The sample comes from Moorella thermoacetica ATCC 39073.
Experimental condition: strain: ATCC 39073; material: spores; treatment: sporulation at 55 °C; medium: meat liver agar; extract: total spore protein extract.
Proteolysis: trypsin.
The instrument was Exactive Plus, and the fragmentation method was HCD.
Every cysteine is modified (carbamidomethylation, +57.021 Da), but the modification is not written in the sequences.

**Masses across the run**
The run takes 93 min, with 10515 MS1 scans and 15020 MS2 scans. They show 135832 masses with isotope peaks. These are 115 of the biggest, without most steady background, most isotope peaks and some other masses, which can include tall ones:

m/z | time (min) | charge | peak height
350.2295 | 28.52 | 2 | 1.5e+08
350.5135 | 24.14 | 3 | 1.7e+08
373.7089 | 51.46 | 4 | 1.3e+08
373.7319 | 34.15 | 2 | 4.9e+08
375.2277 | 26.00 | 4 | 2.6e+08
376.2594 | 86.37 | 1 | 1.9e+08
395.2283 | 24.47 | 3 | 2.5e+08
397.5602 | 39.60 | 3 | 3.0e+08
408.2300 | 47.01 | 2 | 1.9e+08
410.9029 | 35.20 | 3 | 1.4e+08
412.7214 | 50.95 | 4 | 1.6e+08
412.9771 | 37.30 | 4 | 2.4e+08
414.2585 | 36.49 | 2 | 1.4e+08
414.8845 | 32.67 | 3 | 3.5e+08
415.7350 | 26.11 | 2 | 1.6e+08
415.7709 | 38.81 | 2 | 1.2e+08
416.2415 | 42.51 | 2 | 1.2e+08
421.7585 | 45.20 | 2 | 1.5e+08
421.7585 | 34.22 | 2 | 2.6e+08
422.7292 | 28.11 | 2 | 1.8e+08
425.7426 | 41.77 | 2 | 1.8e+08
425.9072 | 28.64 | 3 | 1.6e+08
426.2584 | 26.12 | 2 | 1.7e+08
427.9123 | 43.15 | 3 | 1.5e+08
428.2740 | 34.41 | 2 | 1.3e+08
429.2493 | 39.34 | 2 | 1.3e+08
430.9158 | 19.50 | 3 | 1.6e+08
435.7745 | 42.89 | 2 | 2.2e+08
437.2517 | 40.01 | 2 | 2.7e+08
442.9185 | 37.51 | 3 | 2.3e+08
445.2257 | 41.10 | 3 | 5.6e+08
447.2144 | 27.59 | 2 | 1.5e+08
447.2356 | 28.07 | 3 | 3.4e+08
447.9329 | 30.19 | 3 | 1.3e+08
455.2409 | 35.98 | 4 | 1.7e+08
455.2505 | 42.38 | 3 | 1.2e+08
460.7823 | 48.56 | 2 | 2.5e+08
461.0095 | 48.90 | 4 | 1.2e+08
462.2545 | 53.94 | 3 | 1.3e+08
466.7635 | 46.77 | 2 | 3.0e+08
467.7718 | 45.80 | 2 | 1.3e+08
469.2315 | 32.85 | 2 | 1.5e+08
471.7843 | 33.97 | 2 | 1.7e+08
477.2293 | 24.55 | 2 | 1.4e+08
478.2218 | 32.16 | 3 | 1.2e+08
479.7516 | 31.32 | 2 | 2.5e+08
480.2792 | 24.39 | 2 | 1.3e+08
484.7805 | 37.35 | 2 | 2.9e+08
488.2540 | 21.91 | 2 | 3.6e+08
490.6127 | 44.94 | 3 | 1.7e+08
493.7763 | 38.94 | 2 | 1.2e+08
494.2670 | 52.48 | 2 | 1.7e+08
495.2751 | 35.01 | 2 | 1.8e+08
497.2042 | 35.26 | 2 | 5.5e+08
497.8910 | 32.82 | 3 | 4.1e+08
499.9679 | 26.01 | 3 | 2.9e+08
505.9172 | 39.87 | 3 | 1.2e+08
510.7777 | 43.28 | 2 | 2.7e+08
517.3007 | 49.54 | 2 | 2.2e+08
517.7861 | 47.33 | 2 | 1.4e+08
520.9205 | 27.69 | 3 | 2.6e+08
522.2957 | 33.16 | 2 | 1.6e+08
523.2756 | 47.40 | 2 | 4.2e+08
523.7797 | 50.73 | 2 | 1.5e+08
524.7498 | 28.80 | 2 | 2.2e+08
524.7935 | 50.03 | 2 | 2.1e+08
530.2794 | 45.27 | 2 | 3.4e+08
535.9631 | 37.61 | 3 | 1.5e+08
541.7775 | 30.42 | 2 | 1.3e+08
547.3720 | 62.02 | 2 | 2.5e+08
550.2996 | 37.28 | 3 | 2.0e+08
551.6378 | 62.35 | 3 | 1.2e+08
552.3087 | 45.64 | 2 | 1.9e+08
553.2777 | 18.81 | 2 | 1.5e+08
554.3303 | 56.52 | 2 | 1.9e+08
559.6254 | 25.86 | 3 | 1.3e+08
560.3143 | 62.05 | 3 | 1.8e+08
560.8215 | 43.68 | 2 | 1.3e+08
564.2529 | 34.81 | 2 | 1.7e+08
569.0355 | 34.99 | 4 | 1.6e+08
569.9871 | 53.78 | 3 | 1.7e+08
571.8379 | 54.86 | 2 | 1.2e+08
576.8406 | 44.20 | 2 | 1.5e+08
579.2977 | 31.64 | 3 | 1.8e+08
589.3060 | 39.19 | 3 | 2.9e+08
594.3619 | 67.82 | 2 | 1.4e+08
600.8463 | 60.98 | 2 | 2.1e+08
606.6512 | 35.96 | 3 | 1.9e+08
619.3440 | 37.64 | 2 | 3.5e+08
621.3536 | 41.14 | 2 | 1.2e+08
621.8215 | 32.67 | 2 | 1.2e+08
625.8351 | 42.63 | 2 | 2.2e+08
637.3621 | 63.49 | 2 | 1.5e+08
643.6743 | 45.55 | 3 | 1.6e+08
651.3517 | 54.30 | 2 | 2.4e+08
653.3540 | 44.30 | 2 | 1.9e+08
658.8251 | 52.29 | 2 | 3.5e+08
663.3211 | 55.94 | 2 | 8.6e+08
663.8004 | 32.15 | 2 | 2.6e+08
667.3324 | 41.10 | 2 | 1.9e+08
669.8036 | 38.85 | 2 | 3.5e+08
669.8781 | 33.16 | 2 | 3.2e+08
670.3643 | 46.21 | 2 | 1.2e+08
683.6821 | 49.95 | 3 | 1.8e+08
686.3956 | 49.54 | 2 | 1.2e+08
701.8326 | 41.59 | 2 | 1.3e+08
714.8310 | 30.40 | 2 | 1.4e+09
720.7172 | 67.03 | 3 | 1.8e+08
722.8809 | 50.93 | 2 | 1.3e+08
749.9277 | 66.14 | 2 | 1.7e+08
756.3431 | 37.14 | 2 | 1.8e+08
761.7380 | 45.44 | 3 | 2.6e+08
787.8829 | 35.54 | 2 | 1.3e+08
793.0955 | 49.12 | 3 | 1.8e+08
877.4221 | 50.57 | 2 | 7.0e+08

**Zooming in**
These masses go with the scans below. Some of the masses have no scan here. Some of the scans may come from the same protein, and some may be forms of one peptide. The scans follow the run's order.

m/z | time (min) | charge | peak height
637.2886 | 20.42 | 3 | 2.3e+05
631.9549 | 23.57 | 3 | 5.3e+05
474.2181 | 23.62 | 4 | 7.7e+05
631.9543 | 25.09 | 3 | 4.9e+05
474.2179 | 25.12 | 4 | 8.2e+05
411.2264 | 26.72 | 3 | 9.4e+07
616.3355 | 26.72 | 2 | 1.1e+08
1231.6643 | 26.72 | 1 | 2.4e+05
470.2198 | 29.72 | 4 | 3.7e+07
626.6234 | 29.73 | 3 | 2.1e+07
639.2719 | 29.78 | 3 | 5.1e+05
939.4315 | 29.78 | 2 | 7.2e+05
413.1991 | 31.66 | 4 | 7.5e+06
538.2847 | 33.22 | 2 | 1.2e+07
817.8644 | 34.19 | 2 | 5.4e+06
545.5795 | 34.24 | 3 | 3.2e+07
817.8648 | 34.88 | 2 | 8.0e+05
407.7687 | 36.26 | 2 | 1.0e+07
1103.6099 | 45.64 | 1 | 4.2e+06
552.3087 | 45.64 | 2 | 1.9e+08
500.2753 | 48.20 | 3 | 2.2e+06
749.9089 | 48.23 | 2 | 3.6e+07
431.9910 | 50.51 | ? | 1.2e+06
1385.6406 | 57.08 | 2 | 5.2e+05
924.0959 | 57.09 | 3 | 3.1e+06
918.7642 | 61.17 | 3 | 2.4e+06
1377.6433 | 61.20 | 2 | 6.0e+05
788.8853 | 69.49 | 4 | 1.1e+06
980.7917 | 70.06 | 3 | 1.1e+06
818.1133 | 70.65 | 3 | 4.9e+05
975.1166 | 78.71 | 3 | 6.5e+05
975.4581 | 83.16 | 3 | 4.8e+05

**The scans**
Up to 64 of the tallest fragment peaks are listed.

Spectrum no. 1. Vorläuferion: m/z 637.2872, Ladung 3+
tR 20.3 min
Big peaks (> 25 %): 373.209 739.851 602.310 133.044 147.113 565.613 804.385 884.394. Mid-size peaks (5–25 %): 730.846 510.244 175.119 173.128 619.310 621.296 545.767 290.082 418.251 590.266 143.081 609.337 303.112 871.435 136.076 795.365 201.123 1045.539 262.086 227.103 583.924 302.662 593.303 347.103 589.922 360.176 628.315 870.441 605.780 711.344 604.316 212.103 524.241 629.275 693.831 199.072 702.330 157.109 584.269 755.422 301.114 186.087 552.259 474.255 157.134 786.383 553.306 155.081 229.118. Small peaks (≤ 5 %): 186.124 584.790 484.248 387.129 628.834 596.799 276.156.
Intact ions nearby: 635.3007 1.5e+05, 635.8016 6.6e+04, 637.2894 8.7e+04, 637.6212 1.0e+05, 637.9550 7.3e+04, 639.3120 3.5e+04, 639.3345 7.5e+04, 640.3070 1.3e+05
Putative IDs:
  AACEGW(diox)LAGKDDADRSR [good, 90%]
Source protein: Pyruvate:ferredoxin oxidoreductase (Moth_0064, Q2RMD6)
Peak identities:
175.119  y1
418.251  y3
604.316  y5
302.662  y5 2+
360.176  y6 2+
510.244  y9 2+
545.767  y10 2+
602.310  y11 2+
711.344  y12 2+
739.851  y13 2+
804.385  y14 2+
884.394  y15 2+
143.081  b2
303.112  b3
157.109  y1-H2O
593.303  y11-H2O 2+
730.846  y13-H2O 2+
795.365  y14-H2O 2+
347.103  CEG internal
133.044  immonium C(cam)

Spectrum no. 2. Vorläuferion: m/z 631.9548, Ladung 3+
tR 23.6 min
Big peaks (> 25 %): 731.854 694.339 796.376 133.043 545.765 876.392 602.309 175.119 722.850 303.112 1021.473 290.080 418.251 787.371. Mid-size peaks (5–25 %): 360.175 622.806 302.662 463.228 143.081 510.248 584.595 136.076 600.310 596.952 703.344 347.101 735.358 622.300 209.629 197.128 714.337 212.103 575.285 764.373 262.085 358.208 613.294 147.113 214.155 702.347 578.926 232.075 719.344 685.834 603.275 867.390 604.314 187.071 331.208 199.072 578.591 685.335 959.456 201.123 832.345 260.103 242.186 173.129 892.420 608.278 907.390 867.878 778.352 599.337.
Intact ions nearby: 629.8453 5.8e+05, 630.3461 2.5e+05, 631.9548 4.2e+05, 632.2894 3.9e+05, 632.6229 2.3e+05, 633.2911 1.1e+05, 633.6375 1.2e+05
Relative to scan 1, the neutral mass is about 16.00 Da lighter. The peaks in common include scan 1's y1, y3, y5, y5 2+, y6 2+, y9 2+, y10 2+ and y11 2+. Shifted by that mass, divided by the ion's charge: scan 1's y12 2+ to 703.344, y13 2+ to 731.854, y14 2+ to 796.376, y15 2+ to 876.392.
Putative IDs:
  AACEGW(ox)LAGKDDADRSR [good, 90%]
Source protein: Pyruvate:ferredoxin oxidoreductase (Moth_0064, Q2RMD6)
Peak identities:
175.119  y1
418.251  y3
209.629  y3 2+
604.314  y5
302.662  y5 2+
719.344  y6
360.175  y6 2+
510.248  y9 2+
545.765  y10 2+
602.309  y11 2+
703.344  y12 2+
731.854  y13 2+
796.376  y14 2+
876.392  y15 2+
584.595  y15 3+
608.278  y16 3+
143.081  b2
303.112  b3
694.339  y12-H2O 2+
722.850  y13-H2O 2+
787.371  y14-H2O 2+
867.390  y15-H2O 2+
867.878  y15-NH3 2+
187.071  EG internal
232.075  AC internal
260.103  GW(ox) internal
262.085  CE-CO internal
290.080  CE internal
347.101  CEG internal
133.043  immonium C(cam)

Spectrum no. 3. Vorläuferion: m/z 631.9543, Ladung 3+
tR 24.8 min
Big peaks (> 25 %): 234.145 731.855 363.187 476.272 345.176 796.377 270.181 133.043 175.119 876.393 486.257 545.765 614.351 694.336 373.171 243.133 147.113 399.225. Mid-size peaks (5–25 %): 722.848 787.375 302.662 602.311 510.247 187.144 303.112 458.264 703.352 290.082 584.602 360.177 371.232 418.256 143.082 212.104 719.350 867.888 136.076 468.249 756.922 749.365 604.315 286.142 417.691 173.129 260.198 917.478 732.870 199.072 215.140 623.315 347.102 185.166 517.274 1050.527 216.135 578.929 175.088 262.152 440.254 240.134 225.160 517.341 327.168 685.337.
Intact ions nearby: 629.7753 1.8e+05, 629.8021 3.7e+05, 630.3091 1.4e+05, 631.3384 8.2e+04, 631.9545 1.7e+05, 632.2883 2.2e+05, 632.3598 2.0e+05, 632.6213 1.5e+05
Same precursor as scan 2. The peaks in common include scan 2's y6 2+, y9 2+, y10 2+, y11 2+, y12 2+, y13 2+, y14 2+ and y15 2+.
Putative IDs:
  AACEGW(ox)LAGKDDADRSR [good, 90%]
Source protein: Pyruvate:ferredoxin oxidoreductase (Moth_0064, Q2RMD6)
Peak identities:
175.119  y1
262.152  y2
418.256  y3
604.315  y5
302.662  y5 2+
719.350  y6
360.177  y6 2+
417.691  y7 2+
510.247  y9 2+
545.765  y10 2+
602.311  y11 2+
703.352  y12 2+
731.855  y13 2+
796.377  y14 2+
876.393  y15 2+
143.082  b2
303.112  b3
694.336  y12-H2O 2+
722.848  y13-H2O 2+
787.375  y14-H2O 2+
867.888  y15-NH3 2+
347.102  CEG internal
133.043  immonium C(cam)

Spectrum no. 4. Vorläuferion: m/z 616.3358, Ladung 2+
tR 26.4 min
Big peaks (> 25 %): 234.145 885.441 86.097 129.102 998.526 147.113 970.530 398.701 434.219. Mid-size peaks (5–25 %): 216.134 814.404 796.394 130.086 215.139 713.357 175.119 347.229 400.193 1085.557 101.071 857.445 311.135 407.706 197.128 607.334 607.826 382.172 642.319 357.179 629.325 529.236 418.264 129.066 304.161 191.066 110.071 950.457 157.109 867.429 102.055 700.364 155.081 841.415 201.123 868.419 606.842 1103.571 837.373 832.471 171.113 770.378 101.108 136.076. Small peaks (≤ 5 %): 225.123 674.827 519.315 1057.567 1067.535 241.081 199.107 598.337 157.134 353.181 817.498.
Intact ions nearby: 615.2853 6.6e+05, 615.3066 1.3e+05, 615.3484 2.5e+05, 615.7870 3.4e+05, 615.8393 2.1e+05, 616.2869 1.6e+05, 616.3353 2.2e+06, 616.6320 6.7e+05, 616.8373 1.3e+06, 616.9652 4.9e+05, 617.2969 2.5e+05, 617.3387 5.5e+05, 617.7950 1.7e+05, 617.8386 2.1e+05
Putative IDs:
  RQDELATAISK [firm, 99%]
Source protein: Pyruvate:ferredoxin oxidoreductase (Moth_0064, Q2RMD6)
Peak identities:
147.113  y1
234.145  y2
347.229  y3
418.264  y4
519.315  y5
832.471  y8
400.193  b3
529.236  b4
642.319  b5
713.357  b6
357.179  b6 2+
814.404  b7
407.706  b7 2+
885.441  b8
998.526  b9
1085.557  b10
129.102  y1-H2O
130.086  y1-NH3
216.134  y2-H2O
796.394  b7-H2O
398.701  b7-H2O 2+
867.429  b8-H2O
868.419  b8-NH3
434.219  b8-H2O 2+
857.445  a8
970.530  a9
1057.567  a10
607.334  precursor-H2O 2+
607.826  precursor-NH3 2+
201.123  IS internal
86.097  immonium L/I
101.071  immonium Q
101.108  immonium K
102.055  immonium E

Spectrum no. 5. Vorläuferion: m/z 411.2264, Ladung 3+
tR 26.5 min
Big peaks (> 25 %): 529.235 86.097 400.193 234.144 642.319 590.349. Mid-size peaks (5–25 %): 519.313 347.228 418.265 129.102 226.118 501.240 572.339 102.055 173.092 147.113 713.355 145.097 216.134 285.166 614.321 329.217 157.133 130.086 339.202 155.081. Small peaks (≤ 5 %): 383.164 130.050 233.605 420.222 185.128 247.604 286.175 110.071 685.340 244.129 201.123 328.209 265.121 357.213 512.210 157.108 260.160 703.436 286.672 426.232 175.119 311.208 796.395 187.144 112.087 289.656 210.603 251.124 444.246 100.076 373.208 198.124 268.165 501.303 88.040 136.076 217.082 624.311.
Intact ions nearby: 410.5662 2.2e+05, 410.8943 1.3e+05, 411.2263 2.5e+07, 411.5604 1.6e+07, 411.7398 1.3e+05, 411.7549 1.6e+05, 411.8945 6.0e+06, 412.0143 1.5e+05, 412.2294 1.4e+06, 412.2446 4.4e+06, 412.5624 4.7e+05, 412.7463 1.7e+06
Same neutral mass as scan 4, in a different charge state and at about the same time. Recurring here: that scan's b4, b5, b6, y1, y2, y3, y4 and y5.
Putative IDs:
  RQDELATAISK [firm, 99%]
Source protein: Pyruvate:ferredoxin oxidoreductase (Moth_0064, Q2RMD6)
Peak identities:
147.113  y1
234.144  y2
347.228  y3
418.265  y4
519.313  y5
260.160  y5 2+
590.349  y6
703.436  y7
285.166  b2
400.193  b3
529.235  b4
265.121  b4 2+
642.319  b5
713.355  b6
129.102  y1-H2O
130.086  y1-NH3
216.134  y2-H2O
329.217  y3-H2O
201.123  y4-NH3 2+
501.303  y5-H2O
572.339  y6-H2O
286.672  y6-H2O 2+
383.164  b3-NH3
512.210  b4-NH3
624.311  b5-H2O
796.395  b7-H2O
501.240  a4
614.321  a5
145.097  AT-CO internal
155.081  AT-H2O internal
157.133  LA-CO internal
173.092  AT internal
185.128  LA internal
226.118  ATA-H2O internal
244.129  ATA internal
268.165  LAT-H2O internal
286.175  LAT internal
357.213  LATA internal
373.208  TAIS internal
86.097  immonium L/I
88.040  immonium D
102.055  immonium E
112.087  immonium R-NH3

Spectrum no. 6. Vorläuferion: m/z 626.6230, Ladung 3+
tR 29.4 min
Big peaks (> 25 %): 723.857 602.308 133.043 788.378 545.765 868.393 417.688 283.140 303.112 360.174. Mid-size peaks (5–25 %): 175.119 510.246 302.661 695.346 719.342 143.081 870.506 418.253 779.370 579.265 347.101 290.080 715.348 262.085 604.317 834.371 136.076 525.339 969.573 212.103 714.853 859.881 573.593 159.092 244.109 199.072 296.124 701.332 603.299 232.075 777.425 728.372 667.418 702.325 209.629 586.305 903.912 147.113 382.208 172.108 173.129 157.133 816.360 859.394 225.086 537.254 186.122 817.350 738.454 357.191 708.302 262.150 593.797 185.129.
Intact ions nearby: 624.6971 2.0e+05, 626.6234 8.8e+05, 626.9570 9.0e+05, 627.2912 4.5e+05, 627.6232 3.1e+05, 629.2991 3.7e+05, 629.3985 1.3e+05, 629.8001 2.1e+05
Compared with scan 3, the neutral mass is about 15.99 Da lighter. Recurring here: scan 3's y5, y5 2+, y6, y6 2+, y7 2+, y9 2+, y10 2+ and y11 2+. Shifted by that mass, divided by the ion's charge: that scan's y12 2+ to 695.346, y13 2+ to 723.857, y14 2+ to 788.378, y15 2+ to 868.393.
Putative IDs:
  AACEGWLAGKDDADRSR [firm, 99%]
Source protein: Pyruvate:ferredoxin oxidoreductase (Moth_0064, Q2RMD6)
Peak identities:
175.119  y1
262.150  y2
418.253  y3
209.629  y3 2+
604.317  y5
302.661  y5 2+
719.342  y6
360.174  y6 2+
834.371  y7
417.688  y7 2+
510.246  y9 2+
545.765  y10 2+
602.308  y11 2+
695.346  y12 2+
723.857  y13 2+
788.378  y14 2+
868.393  y15 2+
579.265  y15 3+
903.912  y16 2+
143.081  b2
303.112  b3
586.305  y5-H2O
701.332  y6-H2O
816.360  y7-H2O
537.254  y10-NH3 2+
593.797  y11-NH3 2+
714.853  y13-H2O 2+
715.348  y13-NH3 2+
779.370  y14-H2O 2+
859.394  y15-H2O 2+
859.881  y15-NH3 2+
157.133  LA-CO internal
185.129  LA internal
186.122  GK internal
232.075  AC internal
244.109  GW internal
262.085  CE-CO internal
290.080  CE internal
347.101  CEG internal
357.191  GWL internal
133.043  immonium C(cam)
159.092  immonium W

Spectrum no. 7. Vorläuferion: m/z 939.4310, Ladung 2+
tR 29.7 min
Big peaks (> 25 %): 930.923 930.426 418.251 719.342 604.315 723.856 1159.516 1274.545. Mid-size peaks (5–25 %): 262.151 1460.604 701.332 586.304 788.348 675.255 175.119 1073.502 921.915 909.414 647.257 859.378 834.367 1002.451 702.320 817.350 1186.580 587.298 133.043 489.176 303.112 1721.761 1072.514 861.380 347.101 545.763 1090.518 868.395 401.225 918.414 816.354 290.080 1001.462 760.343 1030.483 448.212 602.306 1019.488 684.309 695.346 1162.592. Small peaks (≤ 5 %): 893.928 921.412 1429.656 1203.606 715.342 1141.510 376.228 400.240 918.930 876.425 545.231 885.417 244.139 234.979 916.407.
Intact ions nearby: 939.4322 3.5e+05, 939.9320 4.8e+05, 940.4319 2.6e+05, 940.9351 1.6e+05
Same neutral mass as scan 6, in a different charge state and at about the same time. The peaks in common include scan 6's y5, y6, y7, y10 2+, y11 2+, y12 2+, y13 2+ and y15 2+.
Putative IDs:
  AACEGWLAGKDDADRSR [firm, 99%]
Source protein: Pyruvate:ferredoxin oxidoreductase (Moth_0064, Q2RMD6)
Peak identities:
175.119  y1
262.151  y2
418.251  y3
604.315  y5
719.342  y6
834.367  y7
1019.488  y9
1090.518  y10
545.763  y10 2+
1203.606  y11
602.306  y11 2+
695.346  y12 2+
723.856  y13 2+
868.395  y15 2+
303.112  b3
489.176  b5
675.255  b6
859.378  b8
1159.516  b11
1274.545  b12
1460.604  b14
244.139  y2-H2O
400.240  y3-H2O
401.225  y3-NH3
586.304  y5-H2O
701.332  y6-H2O
702.320  y6-NH3
816.354  y7-H2O
817.350  y7-NH3
1002.451  y9-NH3
1072.514  y10-H2O
1073.502  y10-NH3
1186.580  y11-NH3
715.342  y13-NH3 2+
1141.510  b11-H2O
647.257  a6
930.426  precursor-H2O 2+
930.923  precursor-NH3 2+
290.080  CE internal
347.101  CEG internal
133.043  immonium C(cam)

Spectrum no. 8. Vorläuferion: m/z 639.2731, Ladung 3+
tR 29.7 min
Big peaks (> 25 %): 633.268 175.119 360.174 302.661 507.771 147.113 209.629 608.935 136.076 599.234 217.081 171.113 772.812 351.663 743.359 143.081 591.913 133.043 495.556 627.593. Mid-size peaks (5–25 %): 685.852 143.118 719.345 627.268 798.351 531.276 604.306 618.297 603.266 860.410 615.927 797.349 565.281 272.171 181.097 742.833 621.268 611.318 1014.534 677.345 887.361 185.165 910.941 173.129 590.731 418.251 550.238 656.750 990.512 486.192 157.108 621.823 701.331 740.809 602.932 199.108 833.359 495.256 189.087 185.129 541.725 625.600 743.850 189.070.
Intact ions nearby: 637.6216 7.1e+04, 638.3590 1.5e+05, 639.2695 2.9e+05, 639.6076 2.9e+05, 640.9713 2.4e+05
Putative IDs:
  AACEGWLAGKDDADRSR, carrying a calcium ion in place of two protons (+37.947 Da) at an undetermined site [tentative, 40%]
Source protein: Pyruvate:ferredoxin oxidoreductase (Moth_0064, Q2RMD6), if the peptide is right
Peak identities:
175.119  y1
418.251  y3
209.629  y3 2+
302.661  y5 2+
719.345  y6
360.174  y6 2+
742.833  y13 2+
887.361  y15 2+
591.913  y15 3+
143.081  b2
599.234  b11 2+
656.750  b12 2+
157.108  y1-H2O
701.331  y6-H2O
351.663  y6-NH3 2+
798.351  y14-H2O 2+
633.268  precursor-H2O 3+
185.129  LA internal
133.043  immonium C(cam)

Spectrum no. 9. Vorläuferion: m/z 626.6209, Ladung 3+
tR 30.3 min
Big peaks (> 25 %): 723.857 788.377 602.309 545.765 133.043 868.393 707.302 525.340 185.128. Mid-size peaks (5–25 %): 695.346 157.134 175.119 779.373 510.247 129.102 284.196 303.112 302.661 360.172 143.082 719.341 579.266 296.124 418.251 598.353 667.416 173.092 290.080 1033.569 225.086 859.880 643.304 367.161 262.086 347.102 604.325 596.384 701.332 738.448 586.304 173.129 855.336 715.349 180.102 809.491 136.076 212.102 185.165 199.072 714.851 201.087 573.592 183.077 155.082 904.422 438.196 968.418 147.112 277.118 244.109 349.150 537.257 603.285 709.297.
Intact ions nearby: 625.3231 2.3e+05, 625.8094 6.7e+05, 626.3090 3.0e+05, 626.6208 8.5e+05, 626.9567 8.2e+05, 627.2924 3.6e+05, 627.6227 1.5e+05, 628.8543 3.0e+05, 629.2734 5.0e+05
The same precursor as scan 6. The peaks in common include that scan's y9 2+, y10 2+, y11 2+, y12 2+, y13 2+, y14 2+, y15 2+ and y15 3+.
Putative IDs:
  AACEGWLAGKDDADRSR [firm, 99%]
Source protein: Pyruvate:ferredoxin oxidoreductase (Moth_0064, Q2RMD6)
Peak identities:
175.119  y1
418.251  y3
302.661  y5 2+
719.341  y6
360.172  y6 2+
510.247  y9 2+
545.765  y10 2+
602.309  y11 2+
695.346  y12 2+
723.857  y13 2+
788.377  y14 2+
868.393  y15 2+
579.266  y15 3+
143.082  b2
303.112  b3
586.304  y5-H2O
701.332  y6-H2O
537.257  y10-NH3 2+
714.851  y13-H2O 2+
715.349  y13-NH3 2+
779.373  y14-H2O 2+
859.880  y15-NH3 2+
157.134  LA-CO internal
185.128  LA internal
244.109  GW internal
262.086  CE-CO internal
290.080  CE internal
347.102  CEG internal
133.043  immonium C(cam)

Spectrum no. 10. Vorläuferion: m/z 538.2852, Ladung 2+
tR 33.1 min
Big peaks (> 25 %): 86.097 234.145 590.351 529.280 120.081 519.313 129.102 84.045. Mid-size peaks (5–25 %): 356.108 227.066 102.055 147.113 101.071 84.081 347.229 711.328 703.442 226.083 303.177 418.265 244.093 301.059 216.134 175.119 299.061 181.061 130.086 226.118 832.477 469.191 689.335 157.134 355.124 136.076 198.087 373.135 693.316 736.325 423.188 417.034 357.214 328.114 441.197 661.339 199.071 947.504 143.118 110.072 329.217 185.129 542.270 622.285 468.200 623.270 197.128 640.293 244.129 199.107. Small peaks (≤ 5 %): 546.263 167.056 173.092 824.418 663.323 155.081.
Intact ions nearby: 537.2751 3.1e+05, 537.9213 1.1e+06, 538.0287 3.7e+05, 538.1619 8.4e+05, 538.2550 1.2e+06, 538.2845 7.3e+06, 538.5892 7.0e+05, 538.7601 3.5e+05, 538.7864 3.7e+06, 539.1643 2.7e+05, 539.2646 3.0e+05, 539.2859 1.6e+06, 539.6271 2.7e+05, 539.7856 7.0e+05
Relative to scan 4, this peptide measures about 156.10 Da lighter. Recurring here: that scan's y1, y2, y3, y4, y5 and y8. Moved by the same mass: that scan's b3 to 244.093 (b2 here), b4 to 373.135 (b3 here).
Putative IDs:
  QDELATAISK [firm, 99%]
Source protein: Pyruvate:ferredoxin oxidoreductase (Moth_0064, Q2RMD6)
Peak identities:
147.113  y1
234.145  y2
347.229  y3
418.265  y4
519.313  y5
590.351  y6
832.477  y8
947.504  y9
244.093  b2
373.135  b3
129.102  y1-H2O
130.086  y1-NH3
216.134  y2-H2O
329.217  y3-H2O
226.083  b2-H2O
227.066  b2-NH3
355.124  b3-H2O
356.108  b3-NH3
469.191  b4-NH3
640.293  b6-H2O
711.328  b7-H2O
824.418  b8-H2O
101.071  a1
529.280  precursor-H2O 2+
155.081  AT-H2O internal
157.134  LA-CO internal
173.092  AT internal
185.129  LA internal
226.118  ATA-H2O internal
244.129  ATA internal
357.214  LATA internal
84.045  immonium E-H2O
84.081  immonium K-NH3
86.097  immonium L/I
102.055  immonium E

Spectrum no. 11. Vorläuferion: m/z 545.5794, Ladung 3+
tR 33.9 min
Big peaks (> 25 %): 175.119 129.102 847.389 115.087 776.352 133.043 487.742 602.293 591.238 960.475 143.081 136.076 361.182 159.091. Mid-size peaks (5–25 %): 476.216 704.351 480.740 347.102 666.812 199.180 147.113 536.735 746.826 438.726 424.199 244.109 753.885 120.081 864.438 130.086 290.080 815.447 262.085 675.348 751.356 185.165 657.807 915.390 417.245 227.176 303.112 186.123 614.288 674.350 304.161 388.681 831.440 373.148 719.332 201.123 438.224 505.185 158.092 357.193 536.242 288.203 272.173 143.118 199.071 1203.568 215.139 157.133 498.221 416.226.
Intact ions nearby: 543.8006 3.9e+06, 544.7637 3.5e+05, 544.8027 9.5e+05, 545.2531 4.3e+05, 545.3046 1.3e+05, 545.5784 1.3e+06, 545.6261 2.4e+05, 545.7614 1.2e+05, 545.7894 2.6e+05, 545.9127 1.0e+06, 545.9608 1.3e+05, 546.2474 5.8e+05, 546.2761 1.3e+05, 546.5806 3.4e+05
Relative to scan 9, this peptide measures about 243.12 Da lighter. The peaks in common include that scan's b2, b3 and y1. Shifted by that mass, divided by the ion's charge: that scan's y9 2+ to 388.681 (y7 2+ here), y10 2+ to 424.199 (y8 2+ here), y11 2+ to 480.740 (y9 2+ here), y13 2+ to 602.293 (y11 2+ here), y14 2+ to 666.812 (y12 2+ here).
Putative IDs:
  AACEGWLAGKDDADR [firm, 99%]
Source protein: Pyruvate:ferredoxin oxidoreductase (Moth_0064, Q2RMD6)
Peak identities:
175.119  y1
361.182  y3
591.238  y5
719.332  y6
776.352  y7
388.681  y7 2+
847.389  y8
424.199  y8 2+
960.475  y9
480.740  y9 2+
1203.568  y11
602.293  y11 2+
666.812  y12 2+
746.826  y13 2+
498.221  y13 3+
143.081  b2
303.112  b3
158.092  y1-NH3
657.807  y12-H2O 2+
115.087  a2
186.123  GK internal
244.109  GW internal
262.085  CE-CO internal
290.080  CE internal
347.102  CEG internal
357.193  GWL internal
373.148  EGW internal
133.043  immonium C(cam)
159.091  immonium W

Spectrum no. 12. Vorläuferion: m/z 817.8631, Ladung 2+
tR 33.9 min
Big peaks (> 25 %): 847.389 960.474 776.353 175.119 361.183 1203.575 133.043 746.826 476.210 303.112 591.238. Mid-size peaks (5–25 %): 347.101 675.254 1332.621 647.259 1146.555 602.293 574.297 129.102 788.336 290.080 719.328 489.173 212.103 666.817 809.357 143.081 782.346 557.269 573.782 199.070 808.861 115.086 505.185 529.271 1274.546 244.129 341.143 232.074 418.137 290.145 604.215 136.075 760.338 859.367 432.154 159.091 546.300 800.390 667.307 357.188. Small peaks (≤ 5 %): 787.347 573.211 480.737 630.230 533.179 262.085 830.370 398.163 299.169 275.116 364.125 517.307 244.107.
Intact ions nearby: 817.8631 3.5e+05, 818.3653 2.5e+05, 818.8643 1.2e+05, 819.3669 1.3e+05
The same neutral mass as scan 11, at another charge and at about the same time. Recurring here: scan 11's y7, y8, y9, y9 2+, y11, y11 2+, y12 2+ and y13 2+.
Putative IDs:
  AACEGWLAGKDDADR [firm, 99%]
Source protein: Pyruvate:ferredoxin oxidoreductase (Moth_0064, Q2RMD6)
Peak identities:
175.119  y1
290.145  y2
361.183  y3
476.210  y4
591.238  y5
719.328  y6
776.353  y7
847.389  y8
960.474  y9
480.737  y9 2+
1146.555  y10
573.782  y10 2+
1203.575  y11
602.293  y11 2+
1332.621  y12
666.817  y12 2+
746.826  y13 2+
782.346  y14 2+
143.081  b2
303.112  b3
432.154  b4
489.173  b5
675.254  b6
788.336  b7
859.367  b8
1274.546  b12
830.370  y8-NH3
115.086  a2
275.116  a3
647.259  a6
808.861  precursor-H2O 2+
809.357  precursor-NH3 2+
232.074  AC internal
244.107  GW internal
244.129  KD internal
262.085  CE-CO internal
290.080  CE internal
347.101  CEG internal
418.137  ACEG internal
533.179  CEGW internal
133.043  immonium C(cam)
159.091  immonium W

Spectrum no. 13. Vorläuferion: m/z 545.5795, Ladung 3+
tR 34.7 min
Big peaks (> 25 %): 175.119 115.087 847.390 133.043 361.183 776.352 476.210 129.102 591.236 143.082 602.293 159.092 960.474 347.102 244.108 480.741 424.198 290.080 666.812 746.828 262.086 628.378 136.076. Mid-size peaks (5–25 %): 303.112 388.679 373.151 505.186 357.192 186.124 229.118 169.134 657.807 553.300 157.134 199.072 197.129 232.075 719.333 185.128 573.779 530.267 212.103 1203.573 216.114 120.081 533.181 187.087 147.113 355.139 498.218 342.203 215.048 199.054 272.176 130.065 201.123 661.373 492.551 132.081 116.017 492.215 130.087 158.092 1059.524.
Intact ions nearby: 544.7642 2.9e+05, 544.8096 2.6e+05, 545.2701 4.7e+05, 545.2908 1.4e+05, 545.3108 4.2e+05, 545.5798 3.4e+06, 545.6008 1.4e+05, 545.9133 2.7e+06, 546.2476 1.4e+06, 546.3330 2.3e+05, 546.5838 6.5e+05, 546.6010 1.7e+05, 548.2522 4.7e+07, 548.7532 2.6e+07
Same precursor as scan 11. The peaks in common include that scan's y8 2+, y9, y9 2+, y11, y11 2+, y12 2+, y13 2+ and y13 3+.
Putative IDs:
  AACEGWLAGKDDADR [firm, 99%]
Source protein: Pyruvate:ferredoxin oxidoreductase (Moth_0064, Q2RMD6)
Peak identities:
175.119  y1
361.183  y3
476.210  y4
591.236  y5
719.333  y6
776.352  y7
388.679  y7 2+
847.390  y8
424.198  y8 2+
960.474  y9
480.741  y9 2+
573.779  y10 2+
1203.573  y11
602.293  y11 2+
666.812  y12 2+
746.828  y13 2+
498.218  y13 3+
143.082  b2
303.112  b3
158.092  y1-NH3
657.807  y12-H2O 2+
115.087  a2
157.134  LA-CO internal
185.128  LA internal
186.124  GK internal
216.114  GW-CO internal
232.075  AC internal
244.108  GW internal
262.086  CE-CO internal
290.080  CE internal
347.102  CEG internal
355.139  EGW-H2O internal
357.192  GWL internal
373.151  EGW internal
533.181  CEGW internal
133.043  immonium C(cam)
159.092  immonium W

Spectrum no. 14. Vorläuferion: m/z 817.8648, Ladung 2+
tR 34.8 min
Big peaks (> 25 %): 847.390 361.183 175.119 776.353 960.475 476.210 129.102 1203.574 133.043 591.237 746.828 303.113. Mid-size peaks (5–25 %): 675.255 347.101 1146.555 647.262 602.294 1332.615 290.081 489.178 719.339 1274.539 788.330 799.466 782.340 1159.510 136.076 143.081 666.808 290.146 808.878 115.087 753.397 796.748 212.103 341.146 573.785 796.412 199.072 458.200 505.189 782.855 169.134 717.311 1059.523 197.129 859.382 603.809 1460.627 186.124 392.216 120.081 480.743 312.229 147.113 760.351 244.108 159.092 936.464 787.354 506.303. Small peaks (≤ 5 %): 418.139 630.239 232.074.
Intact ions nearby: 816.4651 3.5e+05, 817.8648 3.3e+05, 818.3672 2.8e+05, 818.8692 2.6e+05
Same neutral mass as scan 11, in a different charge state. The peaks in common include that scan's y7, y8, y9, y9 2+, y11, y11 2+, y12 2+ and y13 2+.
Putative IDs:
  AACEGWLAGKDDADR [firm, 99%]
Source protein: Pyruvate:ferredoxin oxidoreductase (Moth_0064, Q2RMD6)
Peak identities:
175.119  y1
290.146  y2
361.183  y3
476.210  y4
591.237  y5
719.339  y6
776.353  y7
847.390  y8
960.475  y9
480.743  y9 2+
1146.555  y10
573.785  y10 2+
1203.574  y11
602.294  y11 2+
1332.615  y12
666.808  y12 2+
746.828  y13 2+
782.340  y14 2+
143.081  b2
303.113  b3
489.178  b5
675.255  b6
859.382  b8
1159.510  b11
1274.539  b12
458.200  y4-H2O
115.087  a2
647.262  a6
186.124  GK internal
232.074  AC internal
244.108  GW internal
290.081  CE internal
347.101  CEG internal
418.139  ACEG internal
133.043  immonium C(cam)
159.092  immonium W

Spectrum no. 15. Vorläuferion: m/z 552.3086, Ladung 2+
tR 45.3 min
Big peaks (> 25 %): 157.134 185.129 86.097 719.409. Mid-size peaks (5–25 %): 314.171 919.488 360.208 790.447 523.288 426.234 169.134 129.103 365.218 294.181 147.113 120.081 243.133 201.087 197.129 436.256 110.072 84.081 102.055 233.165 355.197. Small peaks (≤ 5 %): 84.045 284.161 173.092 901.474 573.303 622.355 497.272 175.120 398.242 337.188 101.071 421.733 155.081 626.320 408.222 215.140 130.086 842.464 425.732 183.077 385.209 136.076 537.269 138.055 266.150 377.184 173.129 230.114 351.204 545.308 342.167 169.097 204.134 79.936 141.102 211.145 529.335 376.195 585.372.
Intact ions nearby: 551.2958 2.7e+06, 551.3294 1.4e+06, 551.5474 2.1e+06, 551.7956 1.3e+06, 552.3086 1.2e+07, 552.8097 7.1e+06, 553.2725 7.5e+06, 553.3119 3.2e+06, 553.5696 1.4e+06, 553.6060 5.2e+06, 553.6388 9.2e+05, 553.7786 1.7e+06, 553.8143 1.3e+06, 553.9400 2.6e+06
Putative IDs:
  ALEAPVSAAFK [firm, 99%]
Source protein: Pyruvate:ferredoxin oxidoreductase (Moth_0064, Q2RMD6)
Peak identities:
147.113  y1
294.181  y2
365.218  y3
436.256  y4
523.288  y5
622.355  y6
719.409  y7
360.208  y7 2+
790.447  y8
919.488  y9
185.129  b2
314.171  b3
385.209  b4
129.103  y1-H2O
130.086  y1-NH3
351.204  y7-H2O 2+
901.474  y9-H2O
157.134  a2
141.102  AP-CO internal
169.097  AP internal
169.134  PV-CO internal
173.092  EA-CO internal
183.077  EA-H2O internal
197.129  PV internal
201.087  EA internal
215.140  LE-CO internal
230.114  SAA internal
243.133  LE internal
266.150  PVS-H2O internal
284.161  PVS internal
355.197  APVS internal
377.184  SAAF internal
426.234  PVSAA internal
573.303  PVSAAF internal
84.045  immonium E-H2O
84.081  immonium K-NH3
86.097  immonium L/I
102.055  immonium E
120.081  immonium F

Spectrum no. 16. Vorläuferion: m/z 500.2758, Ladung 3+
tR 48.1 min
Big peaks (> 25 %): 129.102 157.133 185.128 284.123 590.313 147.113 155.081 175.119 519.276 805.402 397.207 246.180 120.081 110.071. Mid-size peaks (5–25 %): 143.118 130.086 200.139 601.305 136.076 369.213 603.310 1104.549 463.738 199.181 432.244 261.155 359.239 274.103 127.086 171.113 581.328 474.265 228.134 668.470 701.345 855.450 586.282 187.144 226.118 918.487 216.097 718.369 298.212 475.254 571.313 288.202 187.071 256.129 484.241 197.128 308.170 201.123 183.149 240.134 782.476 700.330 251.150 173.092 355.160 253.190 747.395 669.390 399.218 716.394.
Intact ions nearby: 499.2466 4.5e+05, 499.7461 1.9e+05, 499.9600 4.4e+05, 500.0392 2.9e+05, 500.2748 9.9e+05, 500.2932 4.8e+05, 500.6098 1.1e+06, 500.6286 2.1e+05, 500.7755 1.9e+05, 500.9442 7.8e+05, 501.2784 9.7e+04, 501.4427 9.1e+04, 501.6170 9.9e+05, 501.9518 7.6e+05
Putative IDs:
  ALLPGEISQASGEVK [firm, 99%]
Source protein: Pyruvate:ferredoxin oxidoreductase (Moth_0064, Q2RMD6)
Peak identities:
147.113  y1
246.180  y2
432.244  y4
519.276  y5
590.313  y6
718.369  y7
805.402  y8
918.487  y9
1104.549  y11
601.305  y12 2+
185.128  b2
298.212  b3
581.328  b6
129.102  y1-H2O
130.086  y1-NH3
701.345  y7-NH3
157.133  a2
216.097  ASG internal
274.103  SGE internal
284.123  PGE internal
397.207  LPGE internal
484.241  PGEIS internal
Probably mixed in: LAEKLNLLQDVNK/3 at m/z 499.96, with y2 261.155, y4 475.254, y5 603.310, b6 669.390, y6 716.394, b7 782.476

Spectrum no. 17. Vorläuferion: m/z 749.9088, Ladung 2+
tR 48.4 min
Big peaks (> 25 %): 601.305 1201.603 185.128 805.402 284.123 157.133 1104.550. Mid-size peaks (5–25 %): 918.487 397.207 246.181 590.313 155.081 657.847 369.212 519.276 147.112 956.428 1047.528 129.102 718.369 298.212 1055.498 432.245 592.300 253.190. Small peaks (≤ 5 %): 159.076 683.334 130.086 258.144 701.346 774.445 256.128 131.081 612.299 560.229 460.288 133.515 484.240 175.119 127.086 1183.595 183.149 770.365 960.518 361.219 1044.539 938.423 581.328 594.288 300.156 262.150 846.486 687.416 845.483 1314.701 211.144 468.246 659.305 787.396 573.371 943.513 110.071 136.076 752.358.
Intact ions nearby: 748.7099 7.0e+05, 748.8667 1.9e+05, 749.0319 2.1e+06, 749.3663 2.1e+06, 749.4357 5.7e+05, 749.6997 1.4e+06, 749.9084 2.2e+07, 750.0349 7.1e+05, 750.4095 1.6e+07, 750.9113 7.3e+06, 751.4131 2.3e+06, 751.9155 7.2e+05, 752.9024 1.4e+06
Same neutral mass as scan 16, at another charge and at about the same time. Recurring here: that scan's y4, y5, y6, y7, y8, y9, y11 and y12 2+.
Putative IDs:
  ALLPGEISQASGEVK [firm, 99%]
Source protein: Pyruvate:ferredoxin oxidoreductase (Moth_0064, Q2RMD6)
Peak identities:
147.112  y1
246.181  y2
432.245  y4
519.276  y5
590.313  y6
718.369  y7
805.402  y8
918.487  y9
1047.528  y10
1104.550  y11
1201.603  y12
601.305  y12 2+
657.847  y13 2+
185.128  b2
298.212  b3
581.328  b6
129.102  y1-H2O
130.086  y1-NH3
701.346  y7-NH3
787.396  y8-H2O
1183.595  y12-H2O
592.300  y12-H2O 2+
157.133  a2
127.086  PG-CO internal
155.081  PG internal
183.149  LP-CO internal
211.144  LP internal
284.123  PGE internal
300.156  GEI internal
397.207  LPGE internal
484.240  PGEIS internal
612.299  PGEISQ internal
Probably mixed in: SAVANAEHNYDLDASNLVVSR/3 at m/z 749.03, with b2 159.076, y1 175.119, b3 258.144, y2 262.150, y3 361.219, y4 460.288, y5 573.371, y6 687.416, y7 774.445, y8 845.483

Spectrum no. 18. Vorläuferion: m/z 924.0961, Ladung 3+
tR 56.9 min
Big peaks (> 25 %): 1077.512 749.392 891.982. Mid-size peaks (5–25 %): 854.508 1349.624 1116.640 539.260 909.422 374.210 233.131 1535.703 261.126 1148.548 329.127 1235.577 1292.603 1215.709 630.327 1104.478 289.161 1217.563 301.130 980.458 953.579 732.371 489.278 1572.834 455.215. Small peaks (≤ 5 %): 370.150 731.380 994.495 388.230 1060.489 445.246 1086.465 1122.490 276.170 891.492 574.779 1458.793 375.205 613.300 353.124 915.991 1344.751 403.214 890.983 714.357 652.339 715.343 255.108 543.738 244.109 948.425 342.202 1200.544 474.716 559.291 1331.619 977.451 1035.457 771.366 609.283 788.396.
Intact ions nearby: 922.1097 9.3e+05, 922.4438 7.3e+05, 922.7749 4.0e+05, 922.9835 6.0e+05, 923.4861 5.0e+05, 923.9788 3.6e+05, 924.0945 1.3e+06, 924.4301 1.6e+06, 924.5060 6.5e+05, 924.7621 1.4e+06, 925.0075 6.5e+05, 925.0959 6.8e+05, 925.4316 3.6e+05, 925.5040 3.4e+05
Putative IDs:
  M(ox)IIANATGCSSIWGGSAPACPYTVNR [firm, 99%]
Source protein: Pyruvate:ferredoxin oxidoreductase (Moth_0064, Q2RMD6)
Peak identities:
289.161  y2
388.230  y3
489.278  y4
652.339  y5
749.392  y6
909.422  y7
455.215  y7 2+
980.458  y8
1077.512  y9
539.260  y9 2+
1148.548  y10
574.779  y10 2+
1292.603  y12
1349.624  y13
261.126  b2
374.210  b3
445.246  b4
559.291  b5
630.327  b6
731.380  b7
788.396  b8
948.425  b9
1035.457  b10
1122.490  b11
1235.577  b12
1535.703  b15
732.371  y6-NH3
1060.489  y9-NH3
609.283  y11-H2O 2+
1331.619  y13-H2O
613.300  b6-NH3
771.366  b8-NH3
1104.478  b11-H2O
1217.563  b12-H2O
233.131  a2
244.109  WG internal
301.130  WGG internal
329.127  PAC internal

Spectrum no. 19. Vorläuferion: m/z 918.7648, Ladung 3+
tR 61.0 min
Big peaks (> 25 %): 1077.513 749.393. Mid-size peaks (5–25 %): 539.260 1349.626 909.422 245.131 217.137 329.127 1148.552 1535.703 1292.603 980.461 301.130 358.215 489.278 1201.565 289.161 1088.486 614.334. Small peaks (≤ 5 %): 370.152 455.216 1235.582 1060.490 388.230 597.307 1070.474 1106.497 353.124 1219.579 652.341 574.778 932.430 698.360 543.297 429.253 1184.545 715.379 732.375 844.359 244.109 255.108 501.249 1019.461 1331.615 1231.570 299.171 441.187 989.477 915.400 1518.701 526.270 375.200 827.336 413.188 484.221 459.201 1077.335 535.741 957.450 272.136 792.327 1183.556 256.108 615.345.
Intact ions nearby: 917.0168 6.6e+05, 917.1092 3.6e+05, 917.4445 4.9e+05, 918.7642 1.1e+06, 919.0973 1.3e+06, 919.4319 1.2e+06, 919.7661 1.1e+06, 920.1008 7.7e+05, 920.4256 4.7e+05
Against scan 18, this peptide measures about 15.99 Da lighter. Recurring here: scan 18's y7 2+, y8, y9, y9 2+, y10, y10 2+, y12 and y13. Shifted by that mass: that scan's b2 to 245.131, b3 to 358.215, b4 to 429.253, b5 to 543.297, b6 to 614.334.
Putative IDs:
  MIIANATGCSSIWGGSAPACPYTVNR [firm, 99%]
Source protein: Pyruvate:ferredoxin oxidoreductase (Moth_0064, Q2RMD6)
Peak identities:
289.161  y2
388.230  y3
489.278  y4
652.341  y5
749.393  y6
375.200  y6 2+
909.422  y7
455.216  y7 2+
980.461  y8
1077.513  y9
539.260  y9 2+
1148.552  y10
574.778  y10 2+
1235.582  y11
1292.603  y12
1349.626  y13
1535.703  y14
245.131  b2
358.215  b3
429.253  b4
543.297  b5
614.334  b6
715.379  b7
932.430  b9
1019.461  b10
1106.497  b11
1219.579  b12
272.136  y2-NH3
1060.490  y9-NH3
1331.615  y13-H2O
526.270  b5-NH3
597.307  b6-NH3
698.360  b7-NH3
915.400  b9-NH3
1088.486  b11-H2O
1201.565  b12-H2O
217.137  a2
244.109  WG internal
299.171  IAN internal
301.130  WGG internal
329.127  PAC internal

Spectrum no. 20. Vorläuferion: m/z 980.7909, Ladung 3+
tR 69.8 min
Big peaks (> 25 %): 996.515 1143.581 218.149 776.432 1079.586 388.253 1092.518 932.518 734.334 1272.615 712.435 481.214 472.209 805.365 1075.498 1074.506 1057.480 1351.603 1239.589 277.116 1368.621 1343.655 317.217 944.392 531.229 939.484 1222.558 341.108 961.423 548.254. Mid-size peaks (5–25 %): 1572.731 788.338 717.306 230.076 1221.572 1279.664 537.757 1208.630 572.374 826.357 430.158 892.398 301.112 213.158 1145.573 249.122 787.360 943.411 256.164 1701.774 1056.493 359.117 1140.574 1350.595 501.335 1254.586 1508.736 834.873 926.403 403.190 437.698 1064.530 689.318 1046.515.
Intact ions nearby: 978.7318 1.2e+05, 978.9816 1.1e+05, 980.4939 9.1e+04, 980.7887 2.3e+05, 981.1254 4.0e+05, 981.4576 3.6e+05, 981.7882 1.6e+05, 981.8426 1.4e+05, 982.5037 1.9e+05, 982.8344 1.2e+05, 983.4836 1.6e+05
Putative IDs:
  QGHGPAWASSLFEDNAEFGYGM(ox)ALAVAK [firm, 99%]
Source protein: Pyruvate:ferredoxin oxidoreductase (Moth_0064, Q2RMD6)
Peak identities:
218.149  y2
317.217  y3
388.253  y4
501.335  y5
572.374  y6
776.432  y8
939.484  y9
996.515  y10
1143.581  y11
1272.615  y12
1343.655  y13
1572.731  y15
1701.774  y16
548.254  b6
734.334  b7
805.365  b8
403.190  b8 2+
892.398  b9
1092.518  b11
1239.589  b12
1368.621  b13
834.873  b16 2+
712.435  y8-CH4SO
932.518  y10-CH4SO
1079.586  y11-CH4SO
1208.630  y12-CH4SO
1279.664  y13-CH4SO
1508.736  y15-CH4SO
531.229  b6-NH3
717.306  b7-NH3
787.360  b8-H2O
788.338  b8-NH3
437.698  b9-H2O 2+
961.423  b10-H2O
481.214  b10-H2O 2+
1074.506  b11-H2O
1075.498  b11-NH3
537.757  b11-H2O 2+
1221.572  b12-H2O
1222.558  b12-NH3
1351.603  b13-NH3
826.357  b16-NH3 2+
230.076  DN internal
249.122  FE-CO internal
256.164  ALA internal
277.116  FE internal
301.112  DNA internal
341.108  EDN-H2O internal
359.117  EDN internal
430.158  EDNA internal

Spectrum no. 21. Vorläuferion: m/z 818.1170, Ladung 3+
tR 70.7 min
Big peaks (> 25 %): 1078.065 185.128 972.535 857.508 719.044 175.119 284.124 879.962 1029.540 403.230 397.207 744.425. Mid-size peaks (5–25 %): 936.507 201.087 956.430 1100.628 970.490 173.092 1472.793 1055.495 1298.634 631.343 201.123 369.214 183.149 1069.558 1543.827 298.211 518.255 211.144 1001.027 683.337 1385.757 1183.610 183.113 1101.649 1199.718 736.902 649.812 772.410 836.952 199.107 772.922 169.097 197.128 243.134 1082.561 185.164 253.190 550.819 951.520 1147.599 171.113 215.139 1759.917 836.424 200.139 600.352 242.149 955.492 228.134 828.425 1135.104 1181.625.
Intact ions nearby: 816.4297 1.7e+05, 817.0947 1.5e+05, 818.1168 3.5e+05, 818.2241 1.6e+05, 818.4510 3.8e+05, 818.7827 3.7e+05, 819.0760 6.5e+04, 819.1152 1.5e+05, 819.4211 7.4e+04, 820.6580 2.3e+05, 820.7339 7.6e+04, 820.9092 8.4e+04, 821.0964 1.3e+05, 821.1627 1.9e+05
Compared with scan 16, the neutral mass is about 953.52 Da heavier. Shared peaks include that scan's b2 and b3. Shifted by that mass, divided by the ion's charge: that scan's y1 to 1100.628 (y9 here), y4 to 1385.757 (y12 here), y5 to 1472.793 (y13 here), y6 to 1543.827 (y14 here), y12 2+ to 1078.065 (y20 2+ here).
Putative IDs:
  ALLPGEISQASGEVKDLLLDIDR [firm, 99%]
Source protein: Pyruvate:ferredoxin oxidoreductase (Moth_0064, Q2RMD6)
Peak identities:
175.119  y1
403.230  y3
518.255  y4
631.343  y5
744.425  y6
857.508  y7
972.535  y8
1100.628  y9
550.819  y9 2+
600.352  y10 2+
1385.757  y12
1472.793  y13
736.902  y13 2+
1543.827  y14
879.962  y16 2+
936.507  y17 2+
1001.027  y18 2+
1029.540  y19 2+
1078.065  y20 2+
719.044  y20 3+
185.128  b2
298.211  b3
1069.558  y20-NH3 2+
183.113  IS-H2O internal
183.149  LP-CO internal
201.123  IS internal
211.144  LP internal
215.139  EI-CO internal
243.134  EI internal
284.124  PGE internal
397.207  LPGE internal

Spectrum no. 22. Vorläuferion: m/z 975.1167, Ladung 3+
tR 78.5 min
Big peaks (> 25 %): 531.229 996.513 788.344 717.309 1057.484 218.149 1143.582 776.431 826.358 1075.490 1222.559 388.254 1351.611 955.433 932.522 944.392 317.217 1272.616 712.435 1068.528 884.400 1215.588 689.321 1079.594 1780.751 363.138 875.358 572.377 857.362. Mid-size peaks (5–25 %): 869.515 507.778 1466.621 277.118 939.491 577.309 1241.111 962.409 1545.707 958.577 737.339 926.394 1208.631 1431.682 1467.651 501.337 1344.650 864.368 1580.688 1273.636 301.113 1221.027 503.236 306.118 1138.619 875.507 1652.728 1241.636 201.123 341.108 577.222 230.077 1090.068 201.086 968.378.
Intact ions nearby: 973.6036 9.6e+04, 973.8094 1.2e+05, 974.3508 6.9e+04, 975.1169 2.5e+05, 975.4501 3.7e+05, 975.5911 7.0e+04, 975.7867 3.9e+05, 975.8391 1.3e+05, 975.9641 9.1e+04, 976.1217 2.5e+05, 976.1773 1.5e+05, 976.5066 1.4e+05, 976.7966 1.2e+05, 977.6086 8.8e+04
Compared with scan 20, the neutral mass is about 17.02 Da lighter. The peaks in common include scan 20's y4, y5, y6, y8, y9, y10, y11 and y12. Moved by the same mass: scan 20's b6 to 531.229, b7 to 717.309, b8 to 788.344, b11 to 1075.490, b12 to 1222.559.
Putative IDs:
  (pyro)-QGHGPAWASSLFEDNAEFGYGM(ox)ALAVAK [firm, 99%]
Source protein: Pyruvate:ferredoxin oxidoreductase (Moth_0064, Q2RMD6)
Peak identities:
218.149  y2
317.217  y3
388.254  y4
501.337  y5
572.377  y6
776.431  y8
939.491  y9
996.513  y10
1143.582  y11
1272.616  y12
306.118  b3
363.138  b4
531.229  b6
717.309  b7
788.344  b8
962.409  b10
1075.490  b11
1222.559  b12
1351.611  b13
1466.621  b14
826.358  b16 2+
1780.751  b17
201.123  y2-NH3
712.435  y8-CH4SO
932.522  y10-CH4SO
1208.631  y12-CH4SO
857.362  b9-H2O
944.392  b10-H2O
1057.484  b11-H2O
503.236  a6
201.086  AE internal
230.077  DN internal
277.118  FE internal
301.113  DNA internal

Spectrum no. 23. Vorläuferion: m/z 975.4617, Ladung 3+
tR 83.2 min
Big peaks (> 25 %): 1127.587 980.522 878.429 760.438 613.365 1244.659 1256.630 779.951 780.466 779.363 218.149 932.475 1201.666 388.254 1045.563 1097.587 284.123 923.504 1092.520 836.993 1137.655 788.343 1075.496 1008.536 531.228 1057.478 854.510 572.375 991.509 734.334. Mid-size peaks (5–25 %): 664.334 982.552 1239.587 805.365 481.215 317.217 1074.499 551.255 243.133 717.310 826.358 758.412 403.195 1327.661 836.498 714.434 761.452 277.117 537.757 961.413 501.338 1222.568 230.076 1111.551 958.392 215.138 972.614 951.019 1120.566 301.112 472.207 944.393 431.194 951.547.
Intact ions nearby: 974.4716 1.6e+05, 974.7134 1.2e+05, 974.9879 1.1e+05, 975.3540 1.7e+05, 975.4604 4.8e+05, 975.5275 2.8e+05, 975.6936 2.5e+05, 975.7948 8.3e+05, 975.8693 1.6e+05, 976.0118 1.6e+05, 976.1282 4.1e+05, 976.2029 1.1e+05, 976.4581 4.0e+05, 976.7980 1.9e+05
Against scan 20, the neutral mass is about 15.99 Da lighter. Recurring here: that scan's b8, b11, b12, y2, y3, y4, y5 and y6. Moved by the same mass: that scan's y8 to 760.438, y9 to 923.504, y10 to 980.522, y11 to 1127.587, y12 to 1256.630.
Putative IDs:
  QGHGPAWASSLFEDNAEFGYGMALAVAK [firm, 99%]
Source protein: Pyruvate:ferredoxin oxidoreductase (Moth_0064, Q2RMD6)
Peak identities:
218.149  y2
317.217  y3
388.254  y4
501.338  y5
572.375  y6
760.438  y8
923.504  y9
980.522  y10
1127.587  y11
1256.630  y12
1327.661  y13
664.334  y13 2+
734.334  b7
805.365  b8
1092.520  b11
1239.587  b12
531.228  b6-NH3
717.310  b7-NH3
788.343  b8-NH3
481.215  b10-H2O 2+
1074.499  b11-H2O
1075.496  b11-NH3
537.757  b11-H2O 2+
1222.568  b12-NH3
826.358  b16-NH3 2+
230.076  DN internal
277.117  FE internal
301.112  DNA internal

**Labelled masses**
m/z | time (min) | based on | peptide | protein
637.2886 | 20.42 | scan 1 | AACEGW(diox)LAGKDDADRSR | Moth_0064
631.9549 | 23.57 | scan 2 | AACEGW(ox)LAGKDDADRSR | Moth_0064
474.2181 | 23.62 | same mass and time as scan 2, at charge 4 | AACEGW(ox)LAGKDDADRSR | Moth_0064
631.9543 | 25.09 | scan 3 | AACEGW(ox)LAGKDDADRSR | Moth_0064
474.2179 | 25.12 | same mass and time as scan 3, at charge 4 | AACEGW(ox)LAGKDDADRSR | Moth_0064
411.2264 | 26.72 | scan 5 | RQDELATAISK | Moth_0064
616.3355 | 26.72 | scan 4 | RQDELATAISK | Moth_0064
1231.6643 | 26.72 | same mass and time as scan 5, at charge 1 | RQDELATAISK | Moth_0064
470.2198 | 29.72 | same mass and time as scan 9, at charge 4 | AACEGWLAGKDDADRSR | Moth_0064
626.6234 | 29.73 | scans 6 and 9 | AACEGWLAGKDDADRSR | Moth_0064
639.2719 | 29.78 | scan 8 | AACEGWLAGKDDADRSR and a calcium ion in place of two protons (+37.947 Da), position not fixed by the fragments (only a guess) | Moth_0064, if the peptide is right
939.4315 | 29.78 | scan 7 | AACEGWLAGKDDADRSR | Moth_0064
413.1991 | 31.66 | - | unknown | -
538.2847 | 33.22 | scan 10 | QDELATAISK | Moth_0064
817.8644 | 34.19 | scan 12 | AACEGWLAGKDDADR | Moth_0064
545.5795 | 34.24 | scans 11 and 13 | AACEGWLAGKDDADR | Moth_0064
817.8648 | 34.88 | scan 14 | AACEGWLAGKDDADR | Moth_0064
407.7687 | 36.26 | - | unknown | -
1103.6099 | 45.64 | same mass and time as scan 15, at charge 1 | ALEAPVSAAFK | Moth_0064
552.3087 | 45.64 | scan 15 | ALEAPVSAAFK | Moth_0064
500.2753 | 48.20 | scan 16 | ALLPGEISQASGEVK | Moth_0064
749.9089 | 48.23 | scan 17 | ALLPGEISQASGEVK | Moth_0064
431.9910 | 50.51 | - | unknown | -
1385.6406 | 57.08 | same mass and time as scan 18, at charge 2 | M(ox)IIANATGCSSIWGGSAPACPYTVNR | Moth_0064
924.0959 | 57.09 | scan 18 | M(ox)IIANATGCSSIWGGSAPACPYTVNR | Moth_0064
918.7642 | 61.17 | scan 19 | MIIANATGCSSIWGGSAPACPYTVNR | Moth_0064
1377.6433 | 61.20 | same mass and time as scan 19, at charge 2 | MIIANATGCSSIWGGSAPACPYTVNR | Moth_0064
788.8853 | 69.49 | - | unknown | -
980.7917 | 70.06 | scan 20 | QGHGPAWASSLFEDNAEFGYGM(ox)ALAVAK | Moth_0064
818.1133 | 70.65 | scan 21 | ALLPGEISQASGEVKDLLLDIDR | Moth_0064
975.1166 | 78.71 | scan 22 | (pyro)-QGHGPAWASSLFEDNAEFGYGM(ox)ALAVAK | Moth_0064
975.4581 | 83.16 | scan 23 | QGHGPAWASSLFEDNAEFGYGMALAVAK | Moth_0064

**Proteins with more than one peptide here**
- Scans 1, 2, 3, 4, 5, 6, 7, 9, 10, 11, 12, 13, 14, 15, 16, 17, 18, 19, 20, 21, 22 and 23: 9 peptides of Pyruvate:ferredoxin oxidoreductase (Moth_0064, Q2RMD6). These scans cover residues 829-921 and 929-951 of its 1171 residues. Scan 8 may belong here too.